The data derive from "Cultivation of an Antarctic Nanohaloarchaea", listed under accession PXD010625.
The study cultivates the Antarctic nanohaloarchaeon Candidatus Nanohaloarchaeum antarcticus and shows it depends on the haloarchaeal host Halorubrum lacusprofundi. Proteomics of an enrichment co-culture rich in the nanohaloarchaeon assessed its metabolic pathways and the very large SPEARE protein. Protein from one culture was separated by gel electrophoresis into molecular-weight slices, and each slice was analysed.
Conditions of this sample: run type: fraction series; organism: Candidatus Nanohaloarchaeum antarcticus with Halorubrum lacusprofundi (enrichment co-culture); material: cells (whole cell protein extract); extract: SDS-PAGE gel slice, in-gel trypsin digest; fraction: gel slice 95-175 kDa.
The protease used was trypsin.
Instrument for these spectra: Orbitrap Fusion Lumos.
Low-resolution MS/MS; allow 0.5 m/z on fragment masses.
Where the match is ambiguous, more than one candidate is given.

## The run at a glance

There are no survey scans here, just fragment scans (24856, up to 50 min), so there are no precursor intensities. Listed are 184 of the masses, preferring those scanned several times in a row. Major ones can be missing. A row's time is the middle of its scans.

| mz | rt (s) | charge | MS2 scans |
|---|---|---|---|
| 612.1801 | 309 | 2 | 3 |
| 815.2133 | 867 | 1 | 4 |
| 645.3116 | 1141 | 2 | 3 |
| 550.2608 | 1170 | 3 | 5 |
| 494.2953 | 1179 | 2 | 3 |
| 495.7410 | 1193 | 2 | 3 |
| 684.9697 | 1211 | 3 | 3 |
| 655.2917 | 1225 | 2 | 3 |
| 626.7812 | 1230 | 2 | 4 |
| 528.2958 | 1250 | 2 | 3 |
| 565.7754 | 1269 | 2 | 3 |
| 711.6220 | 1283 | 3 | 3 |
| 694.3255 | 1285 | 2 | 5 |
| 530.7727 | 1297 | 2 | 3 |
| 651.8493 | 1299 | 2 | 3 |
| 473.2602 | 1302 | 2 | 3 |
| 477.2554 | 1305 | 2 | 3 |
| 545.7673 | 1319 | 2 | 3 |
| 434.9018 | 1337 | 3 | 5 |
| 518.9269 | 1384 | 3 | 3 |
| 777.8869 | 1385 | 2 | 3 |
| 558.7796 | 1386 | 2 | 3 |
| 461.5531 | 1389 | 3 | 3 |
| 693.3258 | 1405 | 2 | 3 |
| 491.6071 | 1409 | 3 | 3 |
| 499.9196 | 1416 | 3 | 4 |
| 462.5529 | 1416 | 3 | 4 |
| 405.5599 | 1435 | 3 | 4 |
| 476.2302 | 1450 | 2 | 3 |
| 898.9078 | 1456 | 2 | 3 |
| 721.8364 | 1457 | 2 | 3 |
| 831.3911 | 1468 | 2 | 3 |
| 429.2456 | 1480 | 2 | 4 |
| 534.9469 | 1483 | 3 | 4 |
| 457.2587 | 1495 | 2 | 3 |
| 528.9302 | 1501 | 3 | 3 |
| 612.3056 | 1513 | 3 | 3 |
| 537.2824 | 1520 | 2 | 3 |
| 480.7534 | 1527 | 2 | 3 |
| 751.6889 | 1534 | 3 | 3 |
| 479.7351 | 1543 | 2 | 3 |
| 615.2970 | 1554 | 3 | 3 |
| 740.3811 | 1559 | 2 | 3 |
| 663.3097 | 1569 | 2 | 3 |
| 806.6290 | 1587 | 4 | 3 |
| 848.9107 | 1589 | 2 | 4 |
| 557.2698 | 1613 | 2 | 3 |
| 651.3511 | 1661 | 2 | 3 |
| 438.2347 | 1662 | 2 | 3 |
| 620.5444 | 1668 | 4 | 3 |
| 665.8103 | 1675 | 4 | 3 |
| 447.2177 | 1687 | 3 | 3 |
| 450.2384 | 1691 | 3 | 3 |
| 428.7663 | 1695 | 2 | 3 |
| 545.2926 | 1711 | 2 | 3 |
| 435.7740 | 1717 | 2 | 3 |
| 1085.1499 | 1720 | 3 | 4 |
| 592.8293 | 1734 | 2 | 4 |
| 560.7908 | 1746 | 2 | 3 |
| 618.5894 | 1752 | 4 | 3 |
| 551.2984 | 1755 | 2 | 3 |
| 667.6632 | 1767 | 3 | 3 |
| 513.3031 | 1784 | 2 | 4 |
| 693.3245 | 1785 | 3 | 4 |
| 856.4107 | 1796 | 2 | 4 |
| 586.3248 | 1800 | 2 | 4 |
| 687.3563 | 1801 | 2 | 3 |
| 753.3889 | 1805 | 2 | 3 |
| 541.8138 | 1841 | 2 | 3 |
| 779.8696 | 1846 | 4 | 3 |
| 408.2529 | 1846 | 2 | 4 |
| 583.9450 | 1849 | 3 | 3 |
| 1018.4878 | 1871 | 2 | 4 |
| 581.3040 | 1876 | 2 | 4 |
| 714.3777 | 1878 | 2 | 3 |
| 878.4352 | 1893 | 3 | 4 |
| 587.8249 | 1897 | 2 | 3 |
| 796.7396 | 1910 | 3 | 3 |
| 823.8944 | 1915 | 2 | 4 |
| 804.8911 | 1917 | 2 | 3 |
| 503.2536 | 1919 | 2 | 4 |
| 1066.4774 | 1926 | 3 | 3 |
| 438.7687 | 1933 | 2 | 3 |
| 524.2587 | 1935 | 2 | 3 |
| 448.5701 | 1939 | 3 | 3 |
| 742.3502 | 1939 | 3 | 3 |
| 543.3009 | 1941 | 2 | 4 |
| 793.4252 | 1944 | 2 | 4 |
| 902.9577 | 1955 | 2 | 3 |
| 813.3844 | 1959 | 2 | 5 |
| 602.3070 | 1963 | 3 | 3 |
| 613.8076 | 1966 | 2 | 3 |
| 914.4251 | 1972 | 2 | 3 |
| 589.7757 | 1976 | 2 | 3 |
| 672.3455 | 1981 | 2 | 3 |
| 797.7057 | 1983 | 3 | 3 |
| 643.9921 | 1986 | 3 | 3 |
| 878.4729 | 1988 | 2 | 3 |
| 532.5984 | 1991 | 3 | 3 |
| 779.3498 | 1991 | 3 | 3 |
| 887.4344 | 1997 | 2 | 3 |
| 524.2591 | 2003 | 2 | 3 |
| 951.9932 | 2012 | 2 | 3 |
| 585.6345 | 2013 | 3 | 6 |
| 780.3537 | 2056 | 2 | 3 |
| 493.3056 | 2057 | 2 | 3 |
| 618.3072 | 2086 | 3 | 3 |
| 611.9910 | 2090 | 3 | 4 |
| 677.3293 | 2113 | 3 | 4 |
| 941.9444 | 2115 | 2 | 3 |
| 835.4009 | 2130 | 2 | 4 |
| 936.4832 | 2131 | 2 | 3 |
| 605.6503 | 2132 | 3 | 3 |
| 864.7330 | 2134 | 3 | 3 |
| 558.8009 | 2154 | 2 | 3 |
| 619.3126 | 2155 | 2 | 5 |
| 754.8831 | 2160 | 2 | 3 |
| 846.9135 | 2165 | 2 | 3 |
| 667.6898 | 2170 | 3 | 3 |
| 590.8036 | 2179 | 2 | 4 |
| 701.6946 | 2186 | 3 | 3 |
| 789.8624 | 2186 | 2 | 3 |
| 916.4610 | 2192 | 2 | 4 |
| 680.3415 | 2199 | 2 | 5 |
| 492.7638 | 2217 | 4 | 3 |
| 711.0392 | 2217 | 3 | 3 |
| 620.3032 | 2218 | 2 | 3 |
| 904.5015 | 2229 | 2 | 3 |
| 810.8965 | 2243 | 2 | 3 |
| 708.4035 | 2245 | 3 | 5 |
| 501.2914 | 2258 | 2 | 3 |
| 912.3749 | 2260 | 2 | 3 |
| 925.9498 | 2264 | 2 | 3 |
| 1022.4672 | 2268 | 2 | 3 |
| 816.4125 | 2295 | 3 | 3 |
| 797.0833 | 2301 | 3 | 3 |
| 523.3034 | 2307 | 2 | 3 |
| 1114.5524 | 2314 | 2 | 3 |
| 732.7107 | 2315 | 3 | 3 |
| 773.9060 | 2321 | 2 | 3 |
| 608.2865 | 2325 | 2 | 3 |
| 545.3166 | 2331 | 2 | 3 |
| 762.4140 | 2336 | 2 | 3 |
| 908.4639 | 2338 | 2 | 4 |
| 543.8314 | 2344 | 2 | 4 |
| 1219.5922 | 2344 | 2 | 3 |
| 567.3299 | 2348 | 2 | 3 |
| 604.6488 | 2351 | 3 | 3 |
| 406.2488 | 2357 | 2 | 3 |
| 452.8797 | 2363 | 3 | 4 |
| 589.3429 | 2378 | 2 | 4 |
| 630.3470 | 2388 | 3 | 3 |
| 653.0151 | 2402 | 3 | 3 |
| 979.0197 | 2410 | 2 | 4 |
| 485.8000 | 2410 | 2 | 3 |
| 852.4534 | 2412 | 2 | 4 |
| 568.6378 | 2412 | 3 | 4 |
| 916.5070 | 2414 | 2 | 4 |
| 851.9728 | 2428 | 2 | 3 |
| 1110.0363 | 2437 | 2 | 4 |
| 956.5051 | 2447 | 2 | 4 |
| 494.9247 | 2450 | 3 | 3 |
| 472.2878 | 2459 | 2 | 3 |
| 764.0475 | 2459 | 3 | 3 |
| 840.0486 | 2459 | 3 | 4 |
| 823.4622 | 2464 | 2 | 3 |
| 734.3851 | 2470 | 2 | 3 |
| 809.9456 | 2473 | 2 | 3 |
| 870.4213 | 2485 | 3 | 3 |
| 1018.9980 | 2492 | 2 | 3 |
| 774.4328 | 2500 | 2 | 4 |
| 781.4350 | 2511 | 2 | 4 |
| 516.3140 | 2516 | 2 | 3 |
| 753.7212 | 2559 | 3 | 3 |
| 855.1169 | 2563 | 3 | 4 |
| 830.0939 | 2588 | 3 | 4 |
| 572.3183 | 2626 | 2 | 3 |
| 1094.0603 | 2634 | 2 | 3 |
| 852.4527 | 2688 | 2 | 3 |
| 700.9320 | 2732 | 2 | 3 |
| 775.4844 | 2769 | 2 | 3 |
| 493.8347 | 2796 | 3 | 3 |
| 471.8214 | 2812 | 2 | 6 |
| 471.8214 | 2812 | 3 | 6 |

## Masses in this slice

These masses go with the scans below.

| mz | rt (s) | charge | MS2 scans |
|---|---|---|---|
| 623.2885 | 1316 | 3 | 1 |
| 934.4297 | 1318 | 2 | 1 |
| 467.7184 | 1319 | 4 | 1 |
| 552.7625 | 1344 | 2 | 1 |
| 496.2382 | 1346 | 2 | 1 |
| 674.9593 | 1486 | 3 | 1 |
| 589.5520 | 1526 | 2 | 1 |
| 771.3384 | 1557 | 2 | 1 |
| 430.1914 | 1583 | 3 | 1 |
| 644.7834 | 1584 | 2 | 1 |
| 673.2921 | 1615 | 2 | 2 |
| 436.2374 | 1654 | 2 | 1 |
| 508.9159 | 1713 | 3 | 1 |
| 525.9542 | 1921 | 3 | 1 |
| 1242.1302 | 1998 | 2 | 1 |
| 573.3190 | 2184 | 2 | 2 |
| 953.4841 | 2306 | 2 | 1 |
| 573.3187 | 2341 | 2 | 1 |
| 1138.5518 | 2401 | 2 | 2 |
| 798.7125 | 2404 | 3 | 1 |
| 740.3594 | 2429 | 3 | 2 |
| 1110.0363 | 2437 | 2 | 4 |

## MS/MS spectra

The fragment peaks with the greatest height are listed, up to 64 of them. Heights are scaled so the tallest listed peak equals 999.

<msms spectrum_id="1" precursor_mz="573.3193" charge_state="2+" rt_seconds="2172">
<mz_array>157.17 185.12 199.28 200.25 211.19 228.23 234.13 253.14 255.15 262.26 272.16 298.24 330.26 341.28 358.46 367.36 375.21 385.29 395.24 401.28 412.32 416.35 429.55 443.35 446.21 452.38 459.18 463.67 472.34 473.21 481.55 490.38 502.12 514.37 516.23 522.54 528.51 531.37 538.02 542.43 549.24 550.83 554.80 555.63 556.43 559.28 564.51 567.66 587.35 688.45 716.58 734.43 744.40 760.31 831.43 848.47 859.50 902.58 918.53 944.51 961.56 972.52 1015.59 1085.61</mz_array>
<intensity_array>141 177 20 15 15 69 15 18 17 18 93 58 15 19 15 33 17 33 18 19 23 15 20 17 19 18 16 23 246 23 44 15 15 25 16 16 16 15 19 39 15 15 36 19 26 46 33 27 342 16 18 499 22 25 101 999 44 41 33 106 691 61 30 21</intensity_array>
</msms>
Ion assignments: 272.16 is y2+ +PR | 385.29 is y3+ +L | 472.34 is y4+ +S | 587.35 is y5+ +D | 734.43 is y6+ +F | 848.47 is y7+ +N | 961.56 is y8+ +L | 185.12 is b2+ +AL | 298.24 is b3+ +L | 412.32 is b4+ +N | 559.28 is b5+ +F | 367.36 is y3-H2O+ | 831.43 is y7-NH3+ | 944.51 is y8-NH3+ | 542.43 is b5-NH3+ | 744.40 is b7-NH3+ | 157.17 is a2+ or y1-H2O+ | 564.51 is p-H2O++ | 473.21 is y4+ isotope
Shortlist:
1. ALLNFDSLPR: 99%

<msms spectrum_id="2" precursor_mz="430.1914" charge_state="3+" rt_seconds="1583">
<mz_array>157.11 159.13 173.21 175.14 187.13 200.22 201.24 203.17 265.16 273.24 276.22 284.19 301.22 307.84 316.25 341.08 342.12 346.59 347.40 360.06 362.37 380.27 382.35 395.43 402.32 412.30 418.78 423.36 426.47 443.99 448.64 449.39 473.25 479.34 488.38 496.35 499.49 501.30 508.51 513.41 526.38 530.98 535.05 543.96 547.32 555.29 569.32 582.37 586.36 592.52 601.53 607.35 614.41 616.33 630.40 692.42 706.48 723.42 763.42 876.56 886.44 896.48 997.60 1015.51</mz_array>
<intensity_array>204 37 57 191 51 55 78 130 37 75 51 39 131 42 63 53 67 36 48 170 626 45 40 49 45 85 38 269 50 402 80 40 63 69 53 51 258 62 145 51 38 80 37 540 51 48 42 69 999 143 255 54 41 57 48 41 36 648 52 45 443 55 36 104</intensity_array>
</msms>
Ion assignments: 175.14 is y1+ +R | 276.22 is y2+ +T | 423.36 is y3+ +F | 586.36 is y4+ +Y | 723.42 is y5+ +H | 362.37 is y5++ | 886.44 is y6+ +Y | 443.99 is y6++ | 1015.51 is y7+ +E | 508.51 is y7++ | 543.96 is y8++ +A | 601.53 is y9++ +D | 203.17 is b2+ +SD | 157.11 is y1-H2O+ | 569.32 is y4-NH3+ | 499.49 is y7-H2O++ | 592.52 is y9-H2O++
Shortlist:
1. SDAEYHYFTR: 99%

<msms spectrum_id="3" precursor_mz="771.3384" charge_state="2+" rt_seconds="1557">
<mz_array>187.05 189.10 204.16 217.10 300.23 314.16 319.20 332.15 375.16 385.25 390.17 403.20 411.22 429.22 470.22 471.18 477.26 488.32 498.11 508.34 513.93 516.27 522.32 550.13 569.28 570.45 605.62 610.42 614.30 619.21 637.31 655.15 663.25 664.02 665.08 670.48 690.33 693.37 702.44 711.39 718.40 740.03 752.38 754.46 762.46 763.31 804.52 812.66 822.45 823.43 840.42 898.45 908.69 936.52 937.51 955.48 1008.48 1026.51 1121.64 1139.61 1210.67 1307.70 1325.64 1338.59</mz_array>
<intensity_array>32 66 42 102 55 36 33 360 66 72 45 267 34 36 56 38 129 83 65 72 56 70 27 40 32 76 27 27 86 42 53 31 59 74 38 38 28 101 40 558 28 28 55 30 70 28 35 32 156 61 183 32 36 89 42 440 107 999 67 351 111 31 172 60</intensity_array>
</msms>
Ion assignments: 204.16 is y2+ +GK | 319.20 is y3+ +D | 390.17 is y4+ +A | 477.26 is y5+ +S | 614.30 is y6+ +H | 711.39 is y7+ +P | 840.42 is y8+ +E | 955.48 is y9+ +D | 1026.51 is y10+ +A | 513.93 is y10++ | 1139.61 is y11+ +L | 570.45 is y11++ | 1210.67 is y12+ +A | 1325.64 is y13+ +D | 217.10 is b2+ +SE | 332.15 is b3+ +D | 403.20 is b4+ +A | 516.27 is b5+ +L | 702.44 is b7+ +AD | 1338.59 is b13+ | 187.05 is y2-NH3+ | 693.37 is y7-H2O+ | 822.45 is y8-H2O+ | 1008.48 is y10-H2O+ | 1121.64 is y11-H2O+ | 1307.70 is y13-H2O+ | 314.16 is b3-H2O+ | 385.25 is b4-H2O+ | 569.28 is b6-H2O+ | 189.10 is a2+ | 375.16 is a4+ | 488.32 is a5+ | 762.46 is p-H2O++
Shortlist:
1. SEDALADEPHSADGK: 99%

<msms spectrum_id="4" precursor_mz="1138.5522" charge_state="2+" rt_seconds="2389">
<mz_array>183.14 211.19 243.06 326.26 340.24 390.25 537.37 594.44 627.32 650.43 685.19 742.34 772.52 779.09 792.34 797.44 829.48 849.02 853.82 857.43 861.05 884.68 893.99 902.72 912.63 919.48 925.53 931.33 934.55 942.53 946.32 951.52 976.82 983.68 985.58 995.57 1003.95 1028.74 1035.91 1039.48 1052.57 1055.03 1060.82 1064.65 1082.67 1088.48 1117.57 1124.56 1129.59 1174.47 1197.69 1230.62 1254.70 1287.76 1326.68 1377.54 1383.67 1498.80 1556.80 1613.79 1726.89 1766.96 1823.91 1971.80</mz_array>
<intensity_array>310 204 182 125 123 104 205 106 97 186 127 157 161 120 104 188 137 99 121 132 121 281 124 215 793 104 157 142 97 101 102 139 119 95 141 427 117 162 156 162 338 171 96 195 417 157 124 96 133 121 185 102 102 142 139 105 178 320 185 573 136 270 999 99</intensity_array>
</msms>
Ion assignments: 390.25 is y3+ +ENK | 537.37 is y4+ +F | 650.43 is y5+ +L | 797.44 is y6+ +F | 995.57 is y8+ +PT | 1082.67 is y9+ +S | 1254.70 is y10+ +D(cam) | 1383.67 is y11+ +E | 1498.80 is y12+ +D | 1613.79 is y13+ +D | 1726.89 is y14+ +L | 1823.91 is y15+ +P | 912.63 is y15++ | 243.06 is b2+ +LE | 340.24 is b3+ +P | 1064.65 is y9-H2O+ | 1129.59 is p-H2O++
Shortlist:
1. LEPLPLDDED(cam)SPTFLFENK: 25%
2. LEPLPLDD(cam)EDSPTFLFENK: 25%
3. LEPLPLDDE(cam)DSPTFLFENK: 20%
The peaks do not settle the modification site.

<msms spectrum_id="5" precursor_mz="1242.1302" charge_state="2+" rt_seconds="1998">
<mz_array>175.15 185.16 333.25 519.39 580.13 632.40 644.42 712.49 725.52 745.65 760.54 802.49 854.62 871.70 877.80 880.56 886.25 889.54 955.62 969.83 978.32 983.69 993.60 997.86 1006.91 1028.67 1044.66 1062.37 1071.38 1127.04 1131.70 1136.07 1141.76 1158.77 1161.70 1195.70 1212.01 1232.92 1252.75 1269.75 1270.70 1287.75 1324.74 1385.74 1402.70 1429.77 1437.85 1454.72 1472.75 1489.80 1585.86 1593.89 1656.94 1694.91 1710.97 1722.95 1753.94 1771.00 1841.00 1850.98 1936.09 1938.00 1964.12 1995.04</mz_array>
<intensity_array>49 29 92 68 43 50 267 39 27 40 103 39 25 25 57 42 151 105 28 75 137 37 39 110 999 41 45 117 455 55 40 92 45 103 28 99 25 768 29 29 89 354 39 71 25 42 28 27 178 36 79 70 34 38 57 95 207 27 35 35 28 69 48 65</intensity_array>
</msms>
Ion assignments: 175.15 is y1+ +R | 333.25 is y3+ +SA | 519.39 is y5+ +GE | 632.40 is y6+ +I | 760.54 is y7+ +Q | 889.54 is y8+ +E | 1158.77 is y10+ +LR | 1287.75 is y11+ +E | 644.42 is y11++ | 1402.70 is y12+ +D | 1489.80 is y13+ +S | 745.65 is y13++ | 1771.00 is y16+ +PAL | 886.25 is y16++ | 978.32 is y18++ +PS | 1006.91 is y19++ +G | 1071.38 is y20++ +E | 712.49 is b7+ | 880.56 is b9+ +PA | 993.60 is b10+ +L | 1195.70 is b12+ +SD | 1324.74 is b13+ +E | 1437.85 is b14+ +L | 1593.89 is b15+ +R | 1722.95 is b16+ +E | 1850.98 is b17+ +Q | 1964.12 is b18+ +I | 1028.67 is y9-NH3+ | 1141.76 is y10-NH3+ | 1269.75 is y11-H2O+ | 1270.70 is y11-NH3+ | 1385.74 is y12-NH3+ | 1472.75 is y13-NH3+ | 1585.86 is y14-NH3+ | 1656.94 is y15-NH3+ | 1753.94 is y16-NH3+ | 1841.00 is y17-NH3+ | 1938.00 is y18-NH3+ | 1995.04 is y19-NH3+ | 997.86 is y19-H2O++ | 1062.37 is y20-H2O++ | 185.16 is a2+ | 1694.91 is a16+ | 1936.09 is a18+ | 1232.92 is p-H2O++
Shortlist:
1. VIEEGPSPALSDELREQIGESAR at M+1: 99%

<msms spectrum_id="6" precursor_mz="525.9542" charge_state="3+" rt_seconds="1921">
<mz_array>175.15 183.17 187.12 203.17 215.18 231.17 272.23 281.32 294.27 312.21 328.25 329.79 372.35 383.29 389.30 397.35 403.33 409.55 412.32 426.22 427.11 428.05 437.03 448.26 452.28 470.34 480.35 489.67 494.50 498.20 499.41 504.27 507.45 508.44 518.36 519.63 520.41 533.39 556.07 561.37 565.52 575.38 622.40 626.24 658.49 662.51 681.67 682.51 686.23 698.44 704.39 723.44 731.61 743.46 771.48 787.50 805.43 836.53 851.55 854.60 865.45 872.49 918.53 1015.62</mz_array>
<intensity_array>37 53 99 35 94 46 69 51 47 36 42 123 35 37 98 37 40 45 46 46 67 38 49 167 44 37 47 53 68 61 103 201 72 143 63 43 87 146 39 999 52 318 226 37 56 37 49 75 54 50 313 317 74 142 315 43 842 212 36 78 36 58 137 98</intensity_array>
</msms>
Ion assignments: 175.15 is y1+ +R | 389.30 is y3+ +LT | 504.27 is y4+ +D | 575.38 is y5+ +A | 704.39 is y6+ +E | 805.43 is y7+ +T | 403.33 is y7++ | 918.53 is y8+ +I | 1015.62 is y9+ +P | 508.44 is y9++ | 448.26 is b4+ | 561.37 is b5+ +L | 658.49 is b6+ +P | 329.79 is b6++ | 771.48 is b7+ +I | 872.49 is b8+ +T | 499.41 is y9-H2O++ | 533.39 is a5+ | 743.46 is a7+
Shortlist:
1. RGAYLPITEADLTR: 99%

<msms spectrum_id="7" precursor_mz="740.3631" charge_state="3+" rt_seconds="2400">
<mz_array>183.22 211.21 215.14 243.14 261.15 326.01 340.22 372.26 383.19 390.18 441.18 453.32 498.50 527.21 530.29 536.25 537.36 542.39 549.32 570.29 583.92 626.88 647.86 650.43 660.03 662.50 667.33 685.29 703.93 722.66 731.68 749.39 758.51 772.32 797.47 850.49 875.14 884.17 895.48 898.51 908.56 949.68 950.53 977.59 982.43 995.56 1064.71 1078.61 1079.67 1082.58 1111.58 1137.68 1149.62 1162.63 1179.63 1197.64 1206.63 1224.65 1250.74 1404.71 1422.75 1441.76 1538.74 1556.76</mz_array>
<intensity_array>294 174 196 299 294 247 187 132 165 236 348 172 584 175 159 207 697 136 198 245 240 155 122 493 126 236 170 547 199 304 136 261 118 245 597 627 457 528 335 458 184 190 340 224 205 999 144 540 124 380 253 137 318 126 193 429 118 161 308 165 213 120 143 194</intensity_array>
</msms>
Ion assignments: 261.15 is y2+ +NK | 390.18 is y3+ +E | 537.36 is y4+ +F | 650.43 is y5+ +L | 326.01 is y5++ | 797.47 is y6+ +F | 898.51 is y7+ +T | 995.56 is y8+ +P | 498.50 is y8++ | 1082.58 is y9+ +S | 1197.64 is y10+ +D | 1441.76 is y12+ +DE | 1556.76 is y13+ +D | 884.17 is y15++ +PL | 243.14 is b2+ +LE | 340.22 is b3+ +P | 453.32 is b4+ +L | 1137.68 is b10+ | 1224.65 is b11+ +S | 1422.75 is b13+ +PT | 372.26 is y3-H2O+ | 977.59 is y8-H2O+ | 1179.63 is y10-H2O+ | 1538.74 is y13-H2O+ | 875.14 is y15-H2O++ | 1206.63 is b11-H2O+ | 1404.71 is b13-H2O+ | 215.14 is a2+
Shortlist:
1. LEPLPLDDEDSPTFLFENK: 99%

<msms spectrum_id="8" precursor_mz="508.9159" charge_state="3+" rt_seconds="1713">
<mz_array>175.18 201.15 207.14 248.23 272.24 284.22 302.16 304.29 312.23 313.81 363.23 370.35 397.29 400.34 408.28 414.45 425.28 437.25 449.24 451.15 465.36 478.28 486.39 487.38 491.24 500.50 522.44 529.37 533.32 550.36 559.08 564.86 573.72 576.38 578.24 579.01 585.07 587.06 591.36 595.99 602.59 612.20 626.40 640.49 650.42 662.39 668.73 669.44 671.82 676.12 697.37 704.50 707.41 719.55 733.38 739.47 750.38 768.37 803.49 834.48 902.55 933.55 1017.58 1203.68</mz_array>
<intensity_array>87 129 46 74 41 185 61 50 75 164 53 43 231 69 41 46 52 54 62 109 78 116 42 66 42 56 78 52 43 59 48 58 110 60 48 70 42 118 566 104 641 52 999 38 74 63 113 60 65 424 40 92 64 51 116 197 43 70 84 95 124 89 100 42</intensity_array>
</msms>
Ion assignments: 175.18 is y1+ +R | 272.24 is y2+ +P | 400.34 is y3+ +K | 529.37 is y4+ +E | 626.40 is y5+ +P | 313.81 is y5++ | 739.47 is y6+ +L | 370.35 is y6++ | 902.55 is y7+ +Y | 1017.58 is y8+ +D | 573.72 is y9++ +E | 1203.68 is y10+ +G | 602.59 is y10++ | 451.15 is y11+++ +F | 719.55 is y12++ +S | 312.23 is b6++ | 564.86 is y9-H2O++ | 768.37 is b7-H2O+ | 676.12 is y11++ or b12++
Shortlist:
1. SSFGEDYLPEKPR: 99%

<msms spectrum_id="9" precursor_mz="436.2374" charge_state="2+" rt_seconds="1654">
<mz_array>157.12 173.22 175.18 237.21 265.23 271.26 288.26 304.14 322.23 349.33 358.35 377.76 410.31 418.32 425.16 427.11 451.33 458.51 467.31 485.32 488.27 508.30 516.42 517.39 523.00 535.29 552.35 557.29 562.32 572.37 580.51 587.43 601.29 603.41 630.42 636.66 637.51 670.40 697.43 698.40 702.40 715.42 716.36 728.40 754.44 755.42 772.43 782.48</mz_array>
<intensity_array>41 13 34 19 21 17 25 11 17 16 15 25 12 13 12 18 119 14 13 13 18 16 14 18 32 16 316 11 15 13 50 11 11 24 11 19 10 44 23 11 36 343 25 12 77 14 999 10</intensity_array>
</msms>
Ion assignments: 175.18 is y1+ +R | 288.26 is y2+ +L | 451.33 is y3+ +Y | 552.35 is y4+ +T | 715.42 is y5+ +Y | 772.43 is y6+ +G | 754.44 is y6-H2O+ | 377.76 is y6-H2O++ | 716.36 is y5+ isotope
Shortlist:
1. VGYTYLR: 99%

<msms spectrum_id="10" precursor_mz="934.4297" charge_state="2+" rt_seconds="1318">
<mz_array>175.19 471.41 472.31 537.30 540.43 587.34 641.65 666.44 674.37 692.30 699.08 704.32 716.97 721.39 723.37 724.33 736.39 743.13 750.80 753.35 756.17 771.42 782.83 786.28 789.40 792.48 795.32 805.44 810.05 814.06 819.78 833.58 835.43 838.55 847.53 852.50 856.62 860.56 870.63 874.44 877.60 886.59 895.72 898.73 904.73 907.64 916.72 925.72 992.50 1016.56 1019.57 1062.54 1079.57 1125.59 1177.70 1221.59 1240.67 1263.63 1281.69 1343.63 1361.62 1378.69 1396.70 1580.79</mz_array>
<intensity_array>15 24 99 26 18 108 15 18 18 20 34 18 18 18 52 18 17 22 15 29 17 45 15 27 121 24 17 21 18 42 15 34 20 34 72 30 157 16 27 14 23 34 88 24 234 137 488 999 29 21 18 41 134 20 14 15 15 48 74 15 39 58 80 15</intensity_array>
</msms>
Ion assignments: 175.19 is y1+ +R | 537.30 is y4+ +QSF | 723.37 is y6+ +GE | 852.50 is y7+ +E | 1079.57 is y9+ +AR | 1281.69 is y11+ +SD | 1396.70 is y12+ +D | 699.08 is y12++ | 472.31 is b4+ | 587.34 is b5+ +D | 674.37 is b6+ +S | 789.40 is b7+ +D | 1016.56 is b9+ +AR | 847.53 is b15++ | 835.43 is y7-NH3+ | 1062.54 is y9-NH3+ | 1263.63 is y11-H2O+ | 1378.69 is y12-H2O+ | 771.42 is b7-H2O+ | 925.72 is p-H2O++ | 724.33 is y6+ isotope
Shortlist:
1. LRSDDSDAREGEQSFR: 99%

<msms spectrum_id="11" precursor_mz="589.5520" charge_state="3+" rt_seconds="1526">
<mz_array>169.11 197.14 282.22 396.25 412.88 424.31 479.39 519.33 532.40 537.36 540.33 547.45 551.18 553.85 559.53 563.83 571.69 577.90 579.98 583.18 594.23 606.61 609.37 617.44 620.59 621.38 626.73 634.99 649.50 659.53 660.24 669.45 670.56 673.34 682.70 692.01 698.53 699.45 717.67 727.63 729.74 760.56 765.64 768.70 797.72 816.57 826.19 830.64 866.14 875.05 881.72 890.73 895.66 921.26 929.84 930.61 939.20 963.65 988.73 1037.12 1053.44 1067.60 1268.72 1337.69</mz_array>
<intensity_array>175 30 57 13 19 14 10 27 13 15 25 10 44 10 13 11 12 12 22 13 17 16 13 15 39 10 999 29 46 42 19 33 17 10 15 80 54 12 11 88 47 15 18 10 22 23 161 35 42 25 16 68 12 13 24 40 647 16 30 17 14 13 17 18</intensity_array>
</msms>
Ion assignments: no assignments
Shortlist: unidentified

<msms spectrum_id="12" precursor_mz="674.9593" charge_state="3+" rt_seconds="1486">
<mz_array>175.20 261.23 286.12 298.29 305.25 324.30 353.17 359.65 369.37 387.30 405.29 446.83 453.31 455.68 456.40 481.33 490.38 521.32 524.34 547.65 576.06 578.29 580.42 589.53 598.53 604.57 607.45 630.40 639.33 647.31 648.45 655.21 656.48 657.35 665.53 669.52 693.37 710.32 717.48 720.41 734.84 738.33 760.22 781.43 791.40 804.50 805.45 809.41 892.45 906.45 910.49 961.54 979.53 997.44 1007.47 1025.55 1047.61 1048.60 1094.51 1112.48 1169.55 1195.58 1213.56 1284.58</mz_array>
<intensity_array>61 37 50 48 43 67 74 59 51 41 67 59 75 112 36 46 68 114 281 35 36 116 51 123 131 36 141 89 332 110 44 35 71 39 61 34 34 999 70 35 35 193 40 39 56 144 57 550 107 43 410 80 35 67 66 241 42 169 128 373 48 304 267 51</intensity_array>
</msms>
Ion assignments: 175.20 is y1+ +R | 453.31 is y3+ +YD | 524.34 is y4+ +A | 639.33 is y5+ +D | 710.32 is y6+ +A | 1025.55 is y9+ +DTV | 1284.58 is y12+ +ATS | 353.17 is b3+ +HTN | 521.32 is b5+ +PA | 261.23 is b5++ | 578.29 is b6+ +G | 738.33 is b7+ +C(cam) | 997.44 is b10+ +ATS | 693.37 is y6-NH3+ | 1007.47 is y9-H2O+ | 720.41 is b7-H2O+ | 979.53 is b10-H2O+ | 781.43 is a8+ | 455.68 is b9++ or y8++ | 598.53 is b12-H2O++ or y11-H2O++ | 607.45 is y11++ or b12++ | 809.41 is y7+ or b8+ | 910.49 is y8+ or b9+ | 1094.51 is b11-H2O+ or y10-H2O+ | 1112.48 is b11+ or y10+ | 1195.58 is b12-H2O+ or y11-H2O+ | 1213.56 is y11+ or b12+
Shortlist:
1. HTNPAGC(cam)ATSDTVADAYDR at M+1: 99%

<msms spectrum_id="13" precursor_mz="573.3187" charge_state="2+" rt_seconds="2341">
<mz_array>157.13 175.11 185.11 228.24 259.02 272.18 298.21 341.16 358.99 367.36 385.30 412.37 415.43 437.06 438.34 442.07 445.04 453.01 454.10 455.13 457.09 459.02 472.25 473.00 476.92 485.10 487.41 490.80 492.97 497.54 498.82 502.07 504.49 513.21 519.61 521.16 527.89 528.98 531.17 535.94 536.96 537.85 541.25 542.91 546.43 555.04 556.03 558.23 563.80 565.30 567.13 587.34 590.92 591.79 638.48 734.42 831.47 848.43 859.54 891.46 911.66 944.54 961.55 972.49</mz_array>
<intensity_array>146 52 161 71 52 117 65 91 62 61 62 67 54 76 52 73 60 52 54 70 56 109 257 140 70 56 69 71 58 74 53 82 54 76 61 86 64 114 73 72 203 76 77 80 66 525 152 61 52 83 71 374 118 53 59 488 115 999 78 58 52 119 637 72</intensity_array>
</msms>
Same precursor as scan 1, but 3 min later. Shared peaks include that scan's b4+, y2+, y3+, y4+, y5+, y6+, y7+ and y8+.
Ion assignments: 175.11 is y1+ +R | 272.18 is y2+ +P | 385.30 is y3+ +L | 472.25 is y4+ +S | 587.34 is y5+ +D | 734.42 is y6+ +F | 848.43 is y7+ +N | 961.55 is y8+ +L | 185.11 is b2+ +AL | 298.21 is b3+ +L | 412.37 is b4+ +N | 831.47 is y7-NH3+ | 944.54 is y8-NH3+ | 528.98 is y9-H2O++ | 541.25 is b5-H2O+ | 157.13 is a2+ or y1-H2O+ | 565.30 is p-NH3++
Shortlist:
1. ALLNFDSLPR: 99%

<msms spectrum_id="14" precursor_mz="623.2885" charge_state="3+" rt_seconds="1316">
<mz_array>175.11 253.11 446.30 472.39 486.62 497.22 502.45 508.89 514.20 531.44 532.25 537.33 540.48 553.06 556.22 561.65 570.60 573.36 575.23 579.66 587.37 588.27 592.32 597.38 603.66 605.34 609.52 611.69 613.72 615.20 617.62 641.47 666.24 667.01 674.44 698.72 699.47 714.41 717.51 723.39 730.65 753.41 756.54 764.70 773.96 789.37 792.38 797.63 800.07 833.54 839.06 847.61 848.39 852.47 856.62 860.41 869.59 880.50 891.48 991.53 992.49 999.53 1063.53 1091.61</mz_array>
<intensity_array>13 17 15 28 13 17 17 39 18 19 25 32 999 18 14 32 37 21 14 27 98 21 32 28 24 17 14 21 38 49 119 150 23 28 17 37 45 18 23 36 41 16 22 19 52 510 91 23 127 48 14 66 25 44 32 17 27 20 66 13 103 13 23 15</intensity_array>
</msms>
The same neutral mass as scan 10, at another charge and at about the same time. Recurring here: scan 10's b4+, b5+, b7+, b15++, y4+, y6+ and y7+.
Ion assignments: 537.33 is y4+ | 723.39 is y6+ +GE | 852.47 is y7+ +E | 540.48 is y9++ +AR | 641.47 is y11++ +SD | 756.54 is y13++ +DD | 800.07 is y14++ +S | 472.39 is b4+ | 587.37 is b5+ +D | 789.37 is b7+ +SD | 860.41 is b8+ +A | 508.89 is b9++ +R | 573.36 is b10++ +E | 773.96 is b14++ | 847.61 is b15++ +F | 617.62 is p-H2O+++ | 588.27 is b5+ isotope
Shortlist:
1. LRSDDSDAREGEQSFR: 99%

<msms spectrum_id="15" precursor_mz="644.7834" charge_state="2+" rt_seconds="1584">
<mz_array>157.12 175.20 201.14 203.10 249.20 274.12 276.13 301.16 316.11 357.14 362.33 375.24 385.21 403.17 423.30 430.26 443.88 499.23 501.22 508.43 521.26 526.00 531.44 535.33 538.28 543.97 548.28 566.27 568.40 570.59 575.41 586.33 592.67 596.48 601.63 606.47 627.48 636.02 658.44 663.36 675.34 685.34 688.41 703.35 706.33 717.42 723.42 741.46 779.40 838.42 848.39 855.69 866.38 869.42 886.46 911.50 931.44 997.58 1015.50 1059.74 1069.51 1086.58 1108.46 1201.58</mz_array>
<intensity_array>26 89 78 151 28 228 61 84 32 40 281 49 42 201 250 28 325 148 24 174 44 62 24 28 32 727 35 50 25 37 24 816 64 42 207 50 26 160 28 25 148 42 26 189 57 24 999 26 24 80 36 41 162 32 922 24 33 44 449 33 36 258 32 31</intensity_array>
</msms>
The same neutral mass as scan 2, at another charge and at about the same time. The peaks in common include that scan's y5+, y5++, y6+, y6++, y7+, y7++, y8++ and y9++.
Ion assignments: 175.20 is y1+ +R | 276.13 is y2+ +T | 423.30 is y3+ +F | 586.33 is y4+ +Y | 723.42 is y5+ +H | 362.33 is y5++ | 886.46 is y6+ +Y | 443.88 is y6++ | 1015.50 is y7+ +E | 508.43 is y7++ | 1086.58 is y8+ +A | 543.97 is y8++ | 1201.58 is y9+ +D | 601.63 is y9++ | 203.10 is b2+ +SD | 274.12 is b3+ +A | 403.17 is b4+ +E | 566.27 is b5+ +Y | 703.35 is b6+ +H | 866.38 is b7+ +Y | 157.12 is y1-H2O+ | 568.40 is y4-H2O+ | 706.33 is y5-NH3+ | 869.42 is y6-NH3+ | 997.58 is y7-H2O+ | 499.23 is y7-H2O++ | 1069.51 is y8-NH3+ | 385.21 is b4-H2O+ | 548.28 is b5-H2O+ | 685.34 is b6-H2O+ | 848.39 is b7-H2O+ | 375.24 is a4+ | 538.28 is a5+ | 675.34 is a6+ | 838.42 is a7+ | 636.02 is p-H2O++
Shortlist:
1. SDAEYHYFTR: 99%

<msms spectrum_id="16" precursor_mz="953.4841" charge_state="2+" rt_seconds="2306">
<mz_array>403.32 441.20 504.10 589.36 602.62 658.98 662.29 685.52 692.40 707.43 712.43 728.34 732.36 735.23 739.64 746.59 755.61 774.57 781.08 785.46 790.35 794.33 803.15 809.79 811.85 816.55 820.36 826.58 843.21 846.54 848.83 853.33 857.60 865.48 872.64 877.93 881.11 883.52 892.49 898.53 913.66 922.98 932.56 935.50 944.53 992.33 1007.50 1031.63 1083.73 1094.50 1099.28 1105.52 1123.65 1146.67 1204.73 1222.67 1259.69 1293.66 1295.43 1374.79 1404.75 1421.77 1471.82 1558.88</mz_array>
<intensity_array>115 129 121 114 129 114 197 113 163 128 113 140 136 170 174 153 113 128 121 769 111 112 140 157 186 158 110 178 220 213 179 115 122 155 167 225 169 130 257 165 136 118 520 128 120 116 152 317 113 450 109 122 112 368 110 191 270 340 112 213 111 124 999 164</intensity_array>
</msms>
Ion assignments: 403.32 is y3+ +EVR | 589.36 is y5+ +AD | 785.46 is y7+ +PV | 932.56 is y8+ +F | 1031.63 is y9+ +V | 1146.67 is y10+ +D | 1259.69 is y11+ +L | 1374.79 is y12+ +D | 1471.82 is y13+ +P | 1558.88 is y14+ +S | 944.53 is p-H2O++
Shortlist:
1. IAYSPDLDVFPVADEVR: 99%

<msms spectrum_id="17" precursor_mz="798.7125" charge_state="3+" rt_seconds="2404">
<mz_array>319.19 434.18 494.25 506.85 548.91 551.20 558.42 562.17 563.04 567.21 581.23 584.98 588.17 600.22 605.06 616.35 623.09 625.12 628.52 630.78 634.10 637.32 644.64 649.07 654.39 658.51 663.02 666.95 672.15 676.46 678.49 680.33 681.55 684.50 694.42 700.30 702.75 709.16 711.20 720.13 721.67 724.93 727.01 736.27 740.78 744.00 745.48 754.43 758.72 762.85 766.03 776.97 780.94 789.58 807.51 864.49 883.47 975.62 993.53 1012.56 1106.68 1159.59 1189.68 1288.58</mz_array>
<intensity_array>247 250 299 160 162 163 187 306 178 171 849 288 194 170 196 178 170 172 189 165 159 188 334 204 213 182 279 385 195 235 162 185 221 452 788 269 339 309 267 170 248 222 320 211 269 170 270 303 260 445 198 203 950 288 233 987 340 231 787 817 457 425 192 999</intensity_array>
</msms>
Ion assignments: 319.19 is y3+ +SGR | 434.18 is y4+ +D | 581.23 is y5+ +F | 694.42 is y6+ +L | 807.51 is y7+ +L | 864.49 is y8+ +G | 993.53 is y9+ +E | 1106.68 is y10+ +I | 494.25 is b5+ | 754.43 is b7+ +PY | 883.47 is b8+ +E | 1012.56 is b9+ +E | 506.85 is b9++ | 1159.59 is b10+ +F | 1288.58 is b11+ +E | 644.64 is b11++ | 766.03 is b13++ +IE
Shortlist:
1. AVDHAPYEEFEIEGLLFDSGR: 99%

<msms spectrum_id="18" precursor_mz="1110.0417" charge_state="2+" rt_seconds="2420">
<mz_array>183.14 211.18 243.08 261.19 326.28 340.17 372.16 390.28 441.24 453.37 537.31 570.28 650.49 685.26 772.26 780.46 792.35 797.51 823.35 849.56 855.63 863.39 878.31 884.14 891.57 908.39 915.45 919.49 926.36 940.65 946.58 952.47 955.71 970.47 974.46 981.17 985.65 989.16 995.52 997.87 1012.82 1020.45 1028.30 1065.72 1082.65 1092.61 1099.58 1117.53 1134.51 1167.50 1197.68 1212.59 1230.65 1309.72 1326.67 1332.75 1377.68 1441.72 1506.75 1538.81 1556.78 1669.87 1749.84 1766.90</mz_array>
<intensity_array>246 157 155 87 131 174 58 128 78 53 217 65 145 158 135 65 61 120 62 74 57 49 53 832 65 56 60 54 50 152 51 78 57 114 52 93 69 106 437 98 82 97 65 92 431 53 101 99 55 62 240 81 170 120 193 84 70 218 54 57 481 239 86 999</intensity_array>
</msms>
The same neutral mass as scan 7, in a different charge state and at about the same time. Recurring here: scan 7's y5+, y6+, y8+, y9+, y10+, y12+, y13+ and y15++.
Ion assignments: 261.19 is y2+ +NK | 390.28 is y3+ +E | 537.31 is y4+ +F | 650.49 is y5+ +L | 797.51 is y6+ +F | 995.52 is y8+ +PT | 1082.65 is y9+ +S | 1197.68 is y10+ +D | 1326.67 is y11+ +E | 1441.72 is y12+ +D | 1556.78 is y13+ +D | 1669.87 is y14+ +L | 1766.90 is y15+ +P | 884.14 is y15++ | 940.65 is y16++ +L | 989.16 is y17++ +P | 243.08 is b2+ +LE | 340.17 is b3+ +P | 453.37 is b4+ +L | 372.16 is y3-H2O+ | 780.46 is y6-NH3+ | 1309.72 is y11-NH3+ | 1538.81 is y13-H2O+ | 1749.84 is y15-NH3+
Shortlist:
1. LEPLPLDDEDSPTFLFENK: 99%

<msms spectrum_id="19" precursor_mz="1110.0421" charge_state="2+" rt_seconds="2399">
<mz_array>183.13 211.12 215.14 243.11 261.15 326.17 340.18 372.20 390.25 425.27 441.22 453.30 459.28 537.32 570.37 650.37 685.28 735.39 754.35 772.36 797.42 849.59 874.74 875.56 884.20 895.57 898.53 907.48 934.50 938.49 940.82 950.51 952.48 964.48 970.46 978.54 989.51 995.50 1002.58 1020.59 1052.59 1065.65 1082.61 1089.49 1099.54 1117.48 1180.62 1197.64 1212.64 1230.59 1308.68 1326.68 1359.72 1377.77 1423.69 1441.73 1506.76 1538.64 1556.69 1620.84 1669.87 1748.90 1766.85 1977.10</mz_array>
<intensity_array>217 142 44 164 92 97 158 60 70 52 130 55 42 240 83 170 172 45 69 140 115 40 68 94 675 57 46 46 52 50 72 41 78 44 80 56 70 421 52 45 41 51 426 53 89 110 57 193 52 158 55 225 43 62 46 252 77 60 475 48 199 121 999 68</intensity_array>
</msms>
The same precursor as scan 18 and at about the same time. Shared peaks include that scan's y9+, y10+, y11+, y12+, y13+, y14+, y15+ and y15++.
Ion assignments: 261.15 is y2+ +NK | 390.25 is y3+ +E | 537.32 is y4+ +F | 650.37 is y5+ +L | 797.42 is y6+ +F | 898.53 is y7+ +T | 995.50 is y8+ +P | 1082.61 is y9+ +S | 1197.64 is y10+ +D | 1326.68 is y11+ +E | 1441.73 is y12+ +D | 1556.69 is y13+ +D | 1669.87 is y14+ +L | 1766.85 is y15+ +P | 884.20 is y15++ | 1977.10 is y17+ +PL | 243.11 is b2+ +LE | 340.18 is b3+ +P | 453.30 is b4+ +L | 372.20 is y3-H2O+ | 978.54 is y8-NH3+ | 1065.65 is y9-NH3+ | 1180.62 is y10-NH3+ | 1308.68 is y11-H2O+ | 1423.69 is y12-H2O+ | 1538.64 is y13-H2O+ | 1748.90 is y15-H2O+ | 875.56 is b8-H2O+ | 215.14 is a2+ | 425.27 is a4+
Shortlist:
1. LEPLPLDDEDSPTFLFENK: 99%

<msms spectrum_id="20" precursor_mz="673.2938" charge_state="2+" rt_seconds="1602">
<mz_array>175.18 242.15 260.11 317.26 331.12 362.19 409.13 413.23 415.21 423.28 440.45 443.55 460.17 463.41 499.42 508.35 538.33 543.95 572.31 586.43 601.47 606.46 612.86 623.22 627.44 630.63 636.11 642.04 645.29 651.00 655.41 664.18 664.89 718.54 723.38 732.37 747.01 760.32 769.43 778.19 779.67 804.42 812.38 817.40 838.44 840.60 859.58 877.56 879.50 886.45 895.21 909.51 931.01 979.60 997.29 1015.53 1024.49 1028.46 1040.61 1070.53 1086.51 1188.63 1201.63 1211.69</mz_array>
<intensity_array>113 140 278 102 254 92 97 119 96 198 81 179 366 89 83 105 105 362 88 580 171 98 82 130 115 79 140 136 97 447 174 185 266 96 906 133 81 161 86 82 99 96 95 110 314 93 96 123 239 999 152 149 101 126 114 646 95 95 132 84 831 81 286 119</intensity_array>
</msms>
Against scan 2, the neutral mass is about 57.02 Da heavier. Recurring here: that scan's y3+, y5+, y5++, y6+, y7+, y7++, y8++ and y9++. Moved by the same mass: that scan's b2+ to 260.11.
Ion assignments: 175.18 is y1+ +R | 423.28 is y3+ +FT | 723.38 is y5+ +HY | 362.19 is y5++ | 886.45 is y6+ +Y | 1015.53 is y7+ +E | 508.35 is y7++ | 1086.51 is y8+ +A | 543.95 is y8++ | 1201.63 is y9+ +D | 601.47 is y9++ | 260.11 is b2+ +(cam)-SD | 331.12 is b3+ +A | 460.17 is b4+ +E | 623.22 is b5+ +Y | 760.32 is b6+ +H | 1070.53 is b8+ +YF | 242.15 is b2-H2O+ | 732.37 is a6+ | 586.43 is y4+ or b9++ | 664.18 is p-H2O++
Shortlist:
1. (cam)-SDAEYHYFTR: 85%

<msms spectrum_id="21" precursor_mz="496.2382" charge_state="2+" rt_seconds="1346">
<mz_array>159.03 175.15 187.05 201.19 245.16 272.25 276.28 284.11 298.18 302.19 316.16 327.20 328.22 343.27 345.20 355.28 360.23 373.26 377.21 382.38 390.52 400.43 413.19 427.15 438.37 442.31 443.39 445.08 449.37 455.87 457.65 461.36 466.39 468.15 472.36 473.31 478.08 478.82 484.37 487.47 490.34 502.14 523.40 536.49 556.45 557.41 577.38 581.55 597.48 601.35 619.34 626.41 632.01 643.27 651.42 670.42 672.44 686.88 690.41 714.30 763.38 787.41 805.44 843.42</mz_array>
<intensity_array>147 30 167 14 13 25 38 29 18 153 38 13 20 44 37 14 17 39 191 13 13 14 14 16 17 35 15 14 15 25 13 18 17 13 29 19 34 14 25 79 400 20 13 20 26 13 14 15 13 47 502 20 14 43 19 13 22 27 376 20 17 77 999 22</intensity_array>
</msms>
Ion assignments: 175.15 is y1+ +R | 276.28 is y2+ +T | 377.21 is y3+ +T | 490.34 is y4+ +L | 619.34 is y5+ +E | 690.41 is y6+ +A | 805.44 is y7+ +D | 187.05 is b2+ +GE | 302.19 is b3+ +D | 373.26 is b4+ +A | 472.36 is y4-H2O+ | 601.35 is y5-H2O+ | 672.44 is y6-H2O+ | 787.41 is y7-H2O+ | 284.11 is b3-H2O+ | 159.03 is a2+ | 345.20 is a4+
Shortlist:
1. GEDAELTTR: 99%

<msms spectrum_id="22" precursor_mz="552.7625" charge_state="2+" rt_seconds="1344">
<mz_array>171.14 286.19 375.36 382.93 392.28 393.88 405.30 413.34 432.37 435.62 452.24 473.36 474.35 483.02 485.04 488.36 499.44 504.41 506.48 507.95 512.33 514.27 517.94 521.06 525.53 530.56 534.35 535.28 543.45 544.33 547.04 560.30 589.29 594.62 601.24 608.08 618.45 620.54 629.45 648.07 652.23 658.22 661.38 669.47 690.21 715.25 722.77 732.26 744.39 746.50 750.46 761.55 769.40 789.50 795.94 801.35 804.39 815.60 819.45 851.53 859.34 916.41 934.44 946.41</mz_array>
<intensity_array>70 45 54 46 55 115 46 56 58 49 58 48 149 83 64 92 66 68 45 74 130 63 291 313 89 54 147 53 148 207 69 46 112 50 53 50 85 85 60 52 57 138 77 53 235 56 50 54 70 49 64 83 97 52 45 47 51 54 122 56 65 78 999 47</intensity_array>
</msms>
Ion assignments: 375.36 is y3+ +AER | 474.35 is y4+ +V | 589.29 is y5+ +D | 819.45 is y7+ +ET | 934.44 is y8+ +D | 171.14 is b2+ +AV | 916.41 is y8-H2O+
Shortlist:
1. AVDETDVAER: 98%

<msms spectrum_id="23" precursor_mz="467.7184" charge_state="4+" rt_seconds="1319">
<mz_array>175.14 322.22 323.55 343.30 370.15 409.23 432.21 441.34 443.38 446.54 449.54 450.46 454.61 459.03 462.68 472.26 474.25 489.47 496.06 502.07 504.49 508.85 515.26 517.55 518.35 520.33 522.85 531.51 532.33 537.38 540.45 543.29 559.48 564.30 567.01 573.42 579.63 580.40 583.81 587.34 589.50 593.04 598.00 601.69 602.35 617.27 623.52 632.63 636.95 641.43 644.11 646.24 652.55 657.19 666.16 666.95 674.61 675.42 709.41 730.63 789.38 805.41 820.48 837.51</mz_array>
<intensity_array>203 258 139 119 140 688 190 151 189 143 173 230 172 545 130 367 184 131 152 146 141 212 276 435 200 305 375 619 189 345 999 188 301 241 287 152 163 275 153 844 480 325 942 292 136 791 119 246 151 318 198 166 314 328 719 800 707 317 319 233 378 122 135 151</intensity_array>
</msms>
Same neutral mass as scan 10, at another charge and at about the same time. The peaks in common include that scan's b4+, b5+, b7+, y1+ and y4+.
Ion assignments: 175.14 is y1+ +R | 322.22 is y2+ +F | 409.23 is y3+ +S | 537.38 is y4+ +Q | 540.45 is y9++ | 598.00 is y10++ +D | 641.43 is y11++ +S | 472.26 is b4+ | 587.34 is b5+ +D | 789.38 is b7+ +SD | 508.85 is b9++ +AR | 573.42 is b10++ +E | 730.63 is b13++ +GEQ | 564.30 is b10-H2O++ | 666.16 is b12++ or y5+
Shortlist:
1. LRSDDSDAREGEQSFR: 99%

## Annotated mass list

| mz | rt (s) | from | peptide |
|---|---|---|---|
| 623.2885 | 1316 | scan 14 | LRSDDSDAREGEQSFR |
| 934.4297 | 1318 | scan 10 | LRSDDSDAREGEQSFR |
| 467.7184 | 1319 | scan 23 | LRSDDSDAREGEQSFR |
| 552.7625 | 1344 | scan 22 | AVDETDVAER |
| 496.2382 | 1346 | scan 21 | GEDAELTTR |
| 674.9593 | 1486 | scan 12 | HTNPAGC(cam)ATSDTVADAYDR at M+1 |
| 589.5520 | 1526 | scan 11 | not assigned |
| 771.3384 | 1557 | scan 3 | SEDALADEPHSADGK |
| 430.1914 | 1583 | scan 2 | SDAEYHYFTR |
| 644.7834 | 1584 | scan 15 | SDAEYHYFTR |
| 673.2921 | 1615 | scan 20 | (cam)-SDAEYHYFTR |
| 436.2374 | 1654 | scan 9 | VGYTYLR |
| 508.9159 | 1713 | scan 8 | SSFGEDYLPEKPR |
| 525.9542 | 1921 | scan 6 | RGAYLPITEADLTR |
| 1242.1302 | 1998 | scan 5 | VIEEGPSPALSDELREQIGESAR at M+1 |
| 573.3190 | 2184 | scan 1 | ALLNFDSLPR |
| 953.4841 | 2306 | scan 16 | IAYSPDLDVFPVADEVR |
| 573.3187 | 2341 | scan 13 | ALLNFDSLPR |
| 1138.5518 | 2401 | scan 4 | LEPLPLDDED(cam)SPTFLFENK (only a guess) |
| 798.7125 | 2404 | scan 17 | AVDHAPYEEFEIEGLLFDSGR |
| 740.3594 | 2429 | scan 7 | LEPLPLDDEDSPTFLFENK |
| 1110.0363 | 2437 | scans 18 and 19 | LEPLPLDDEDSPTFLFENK |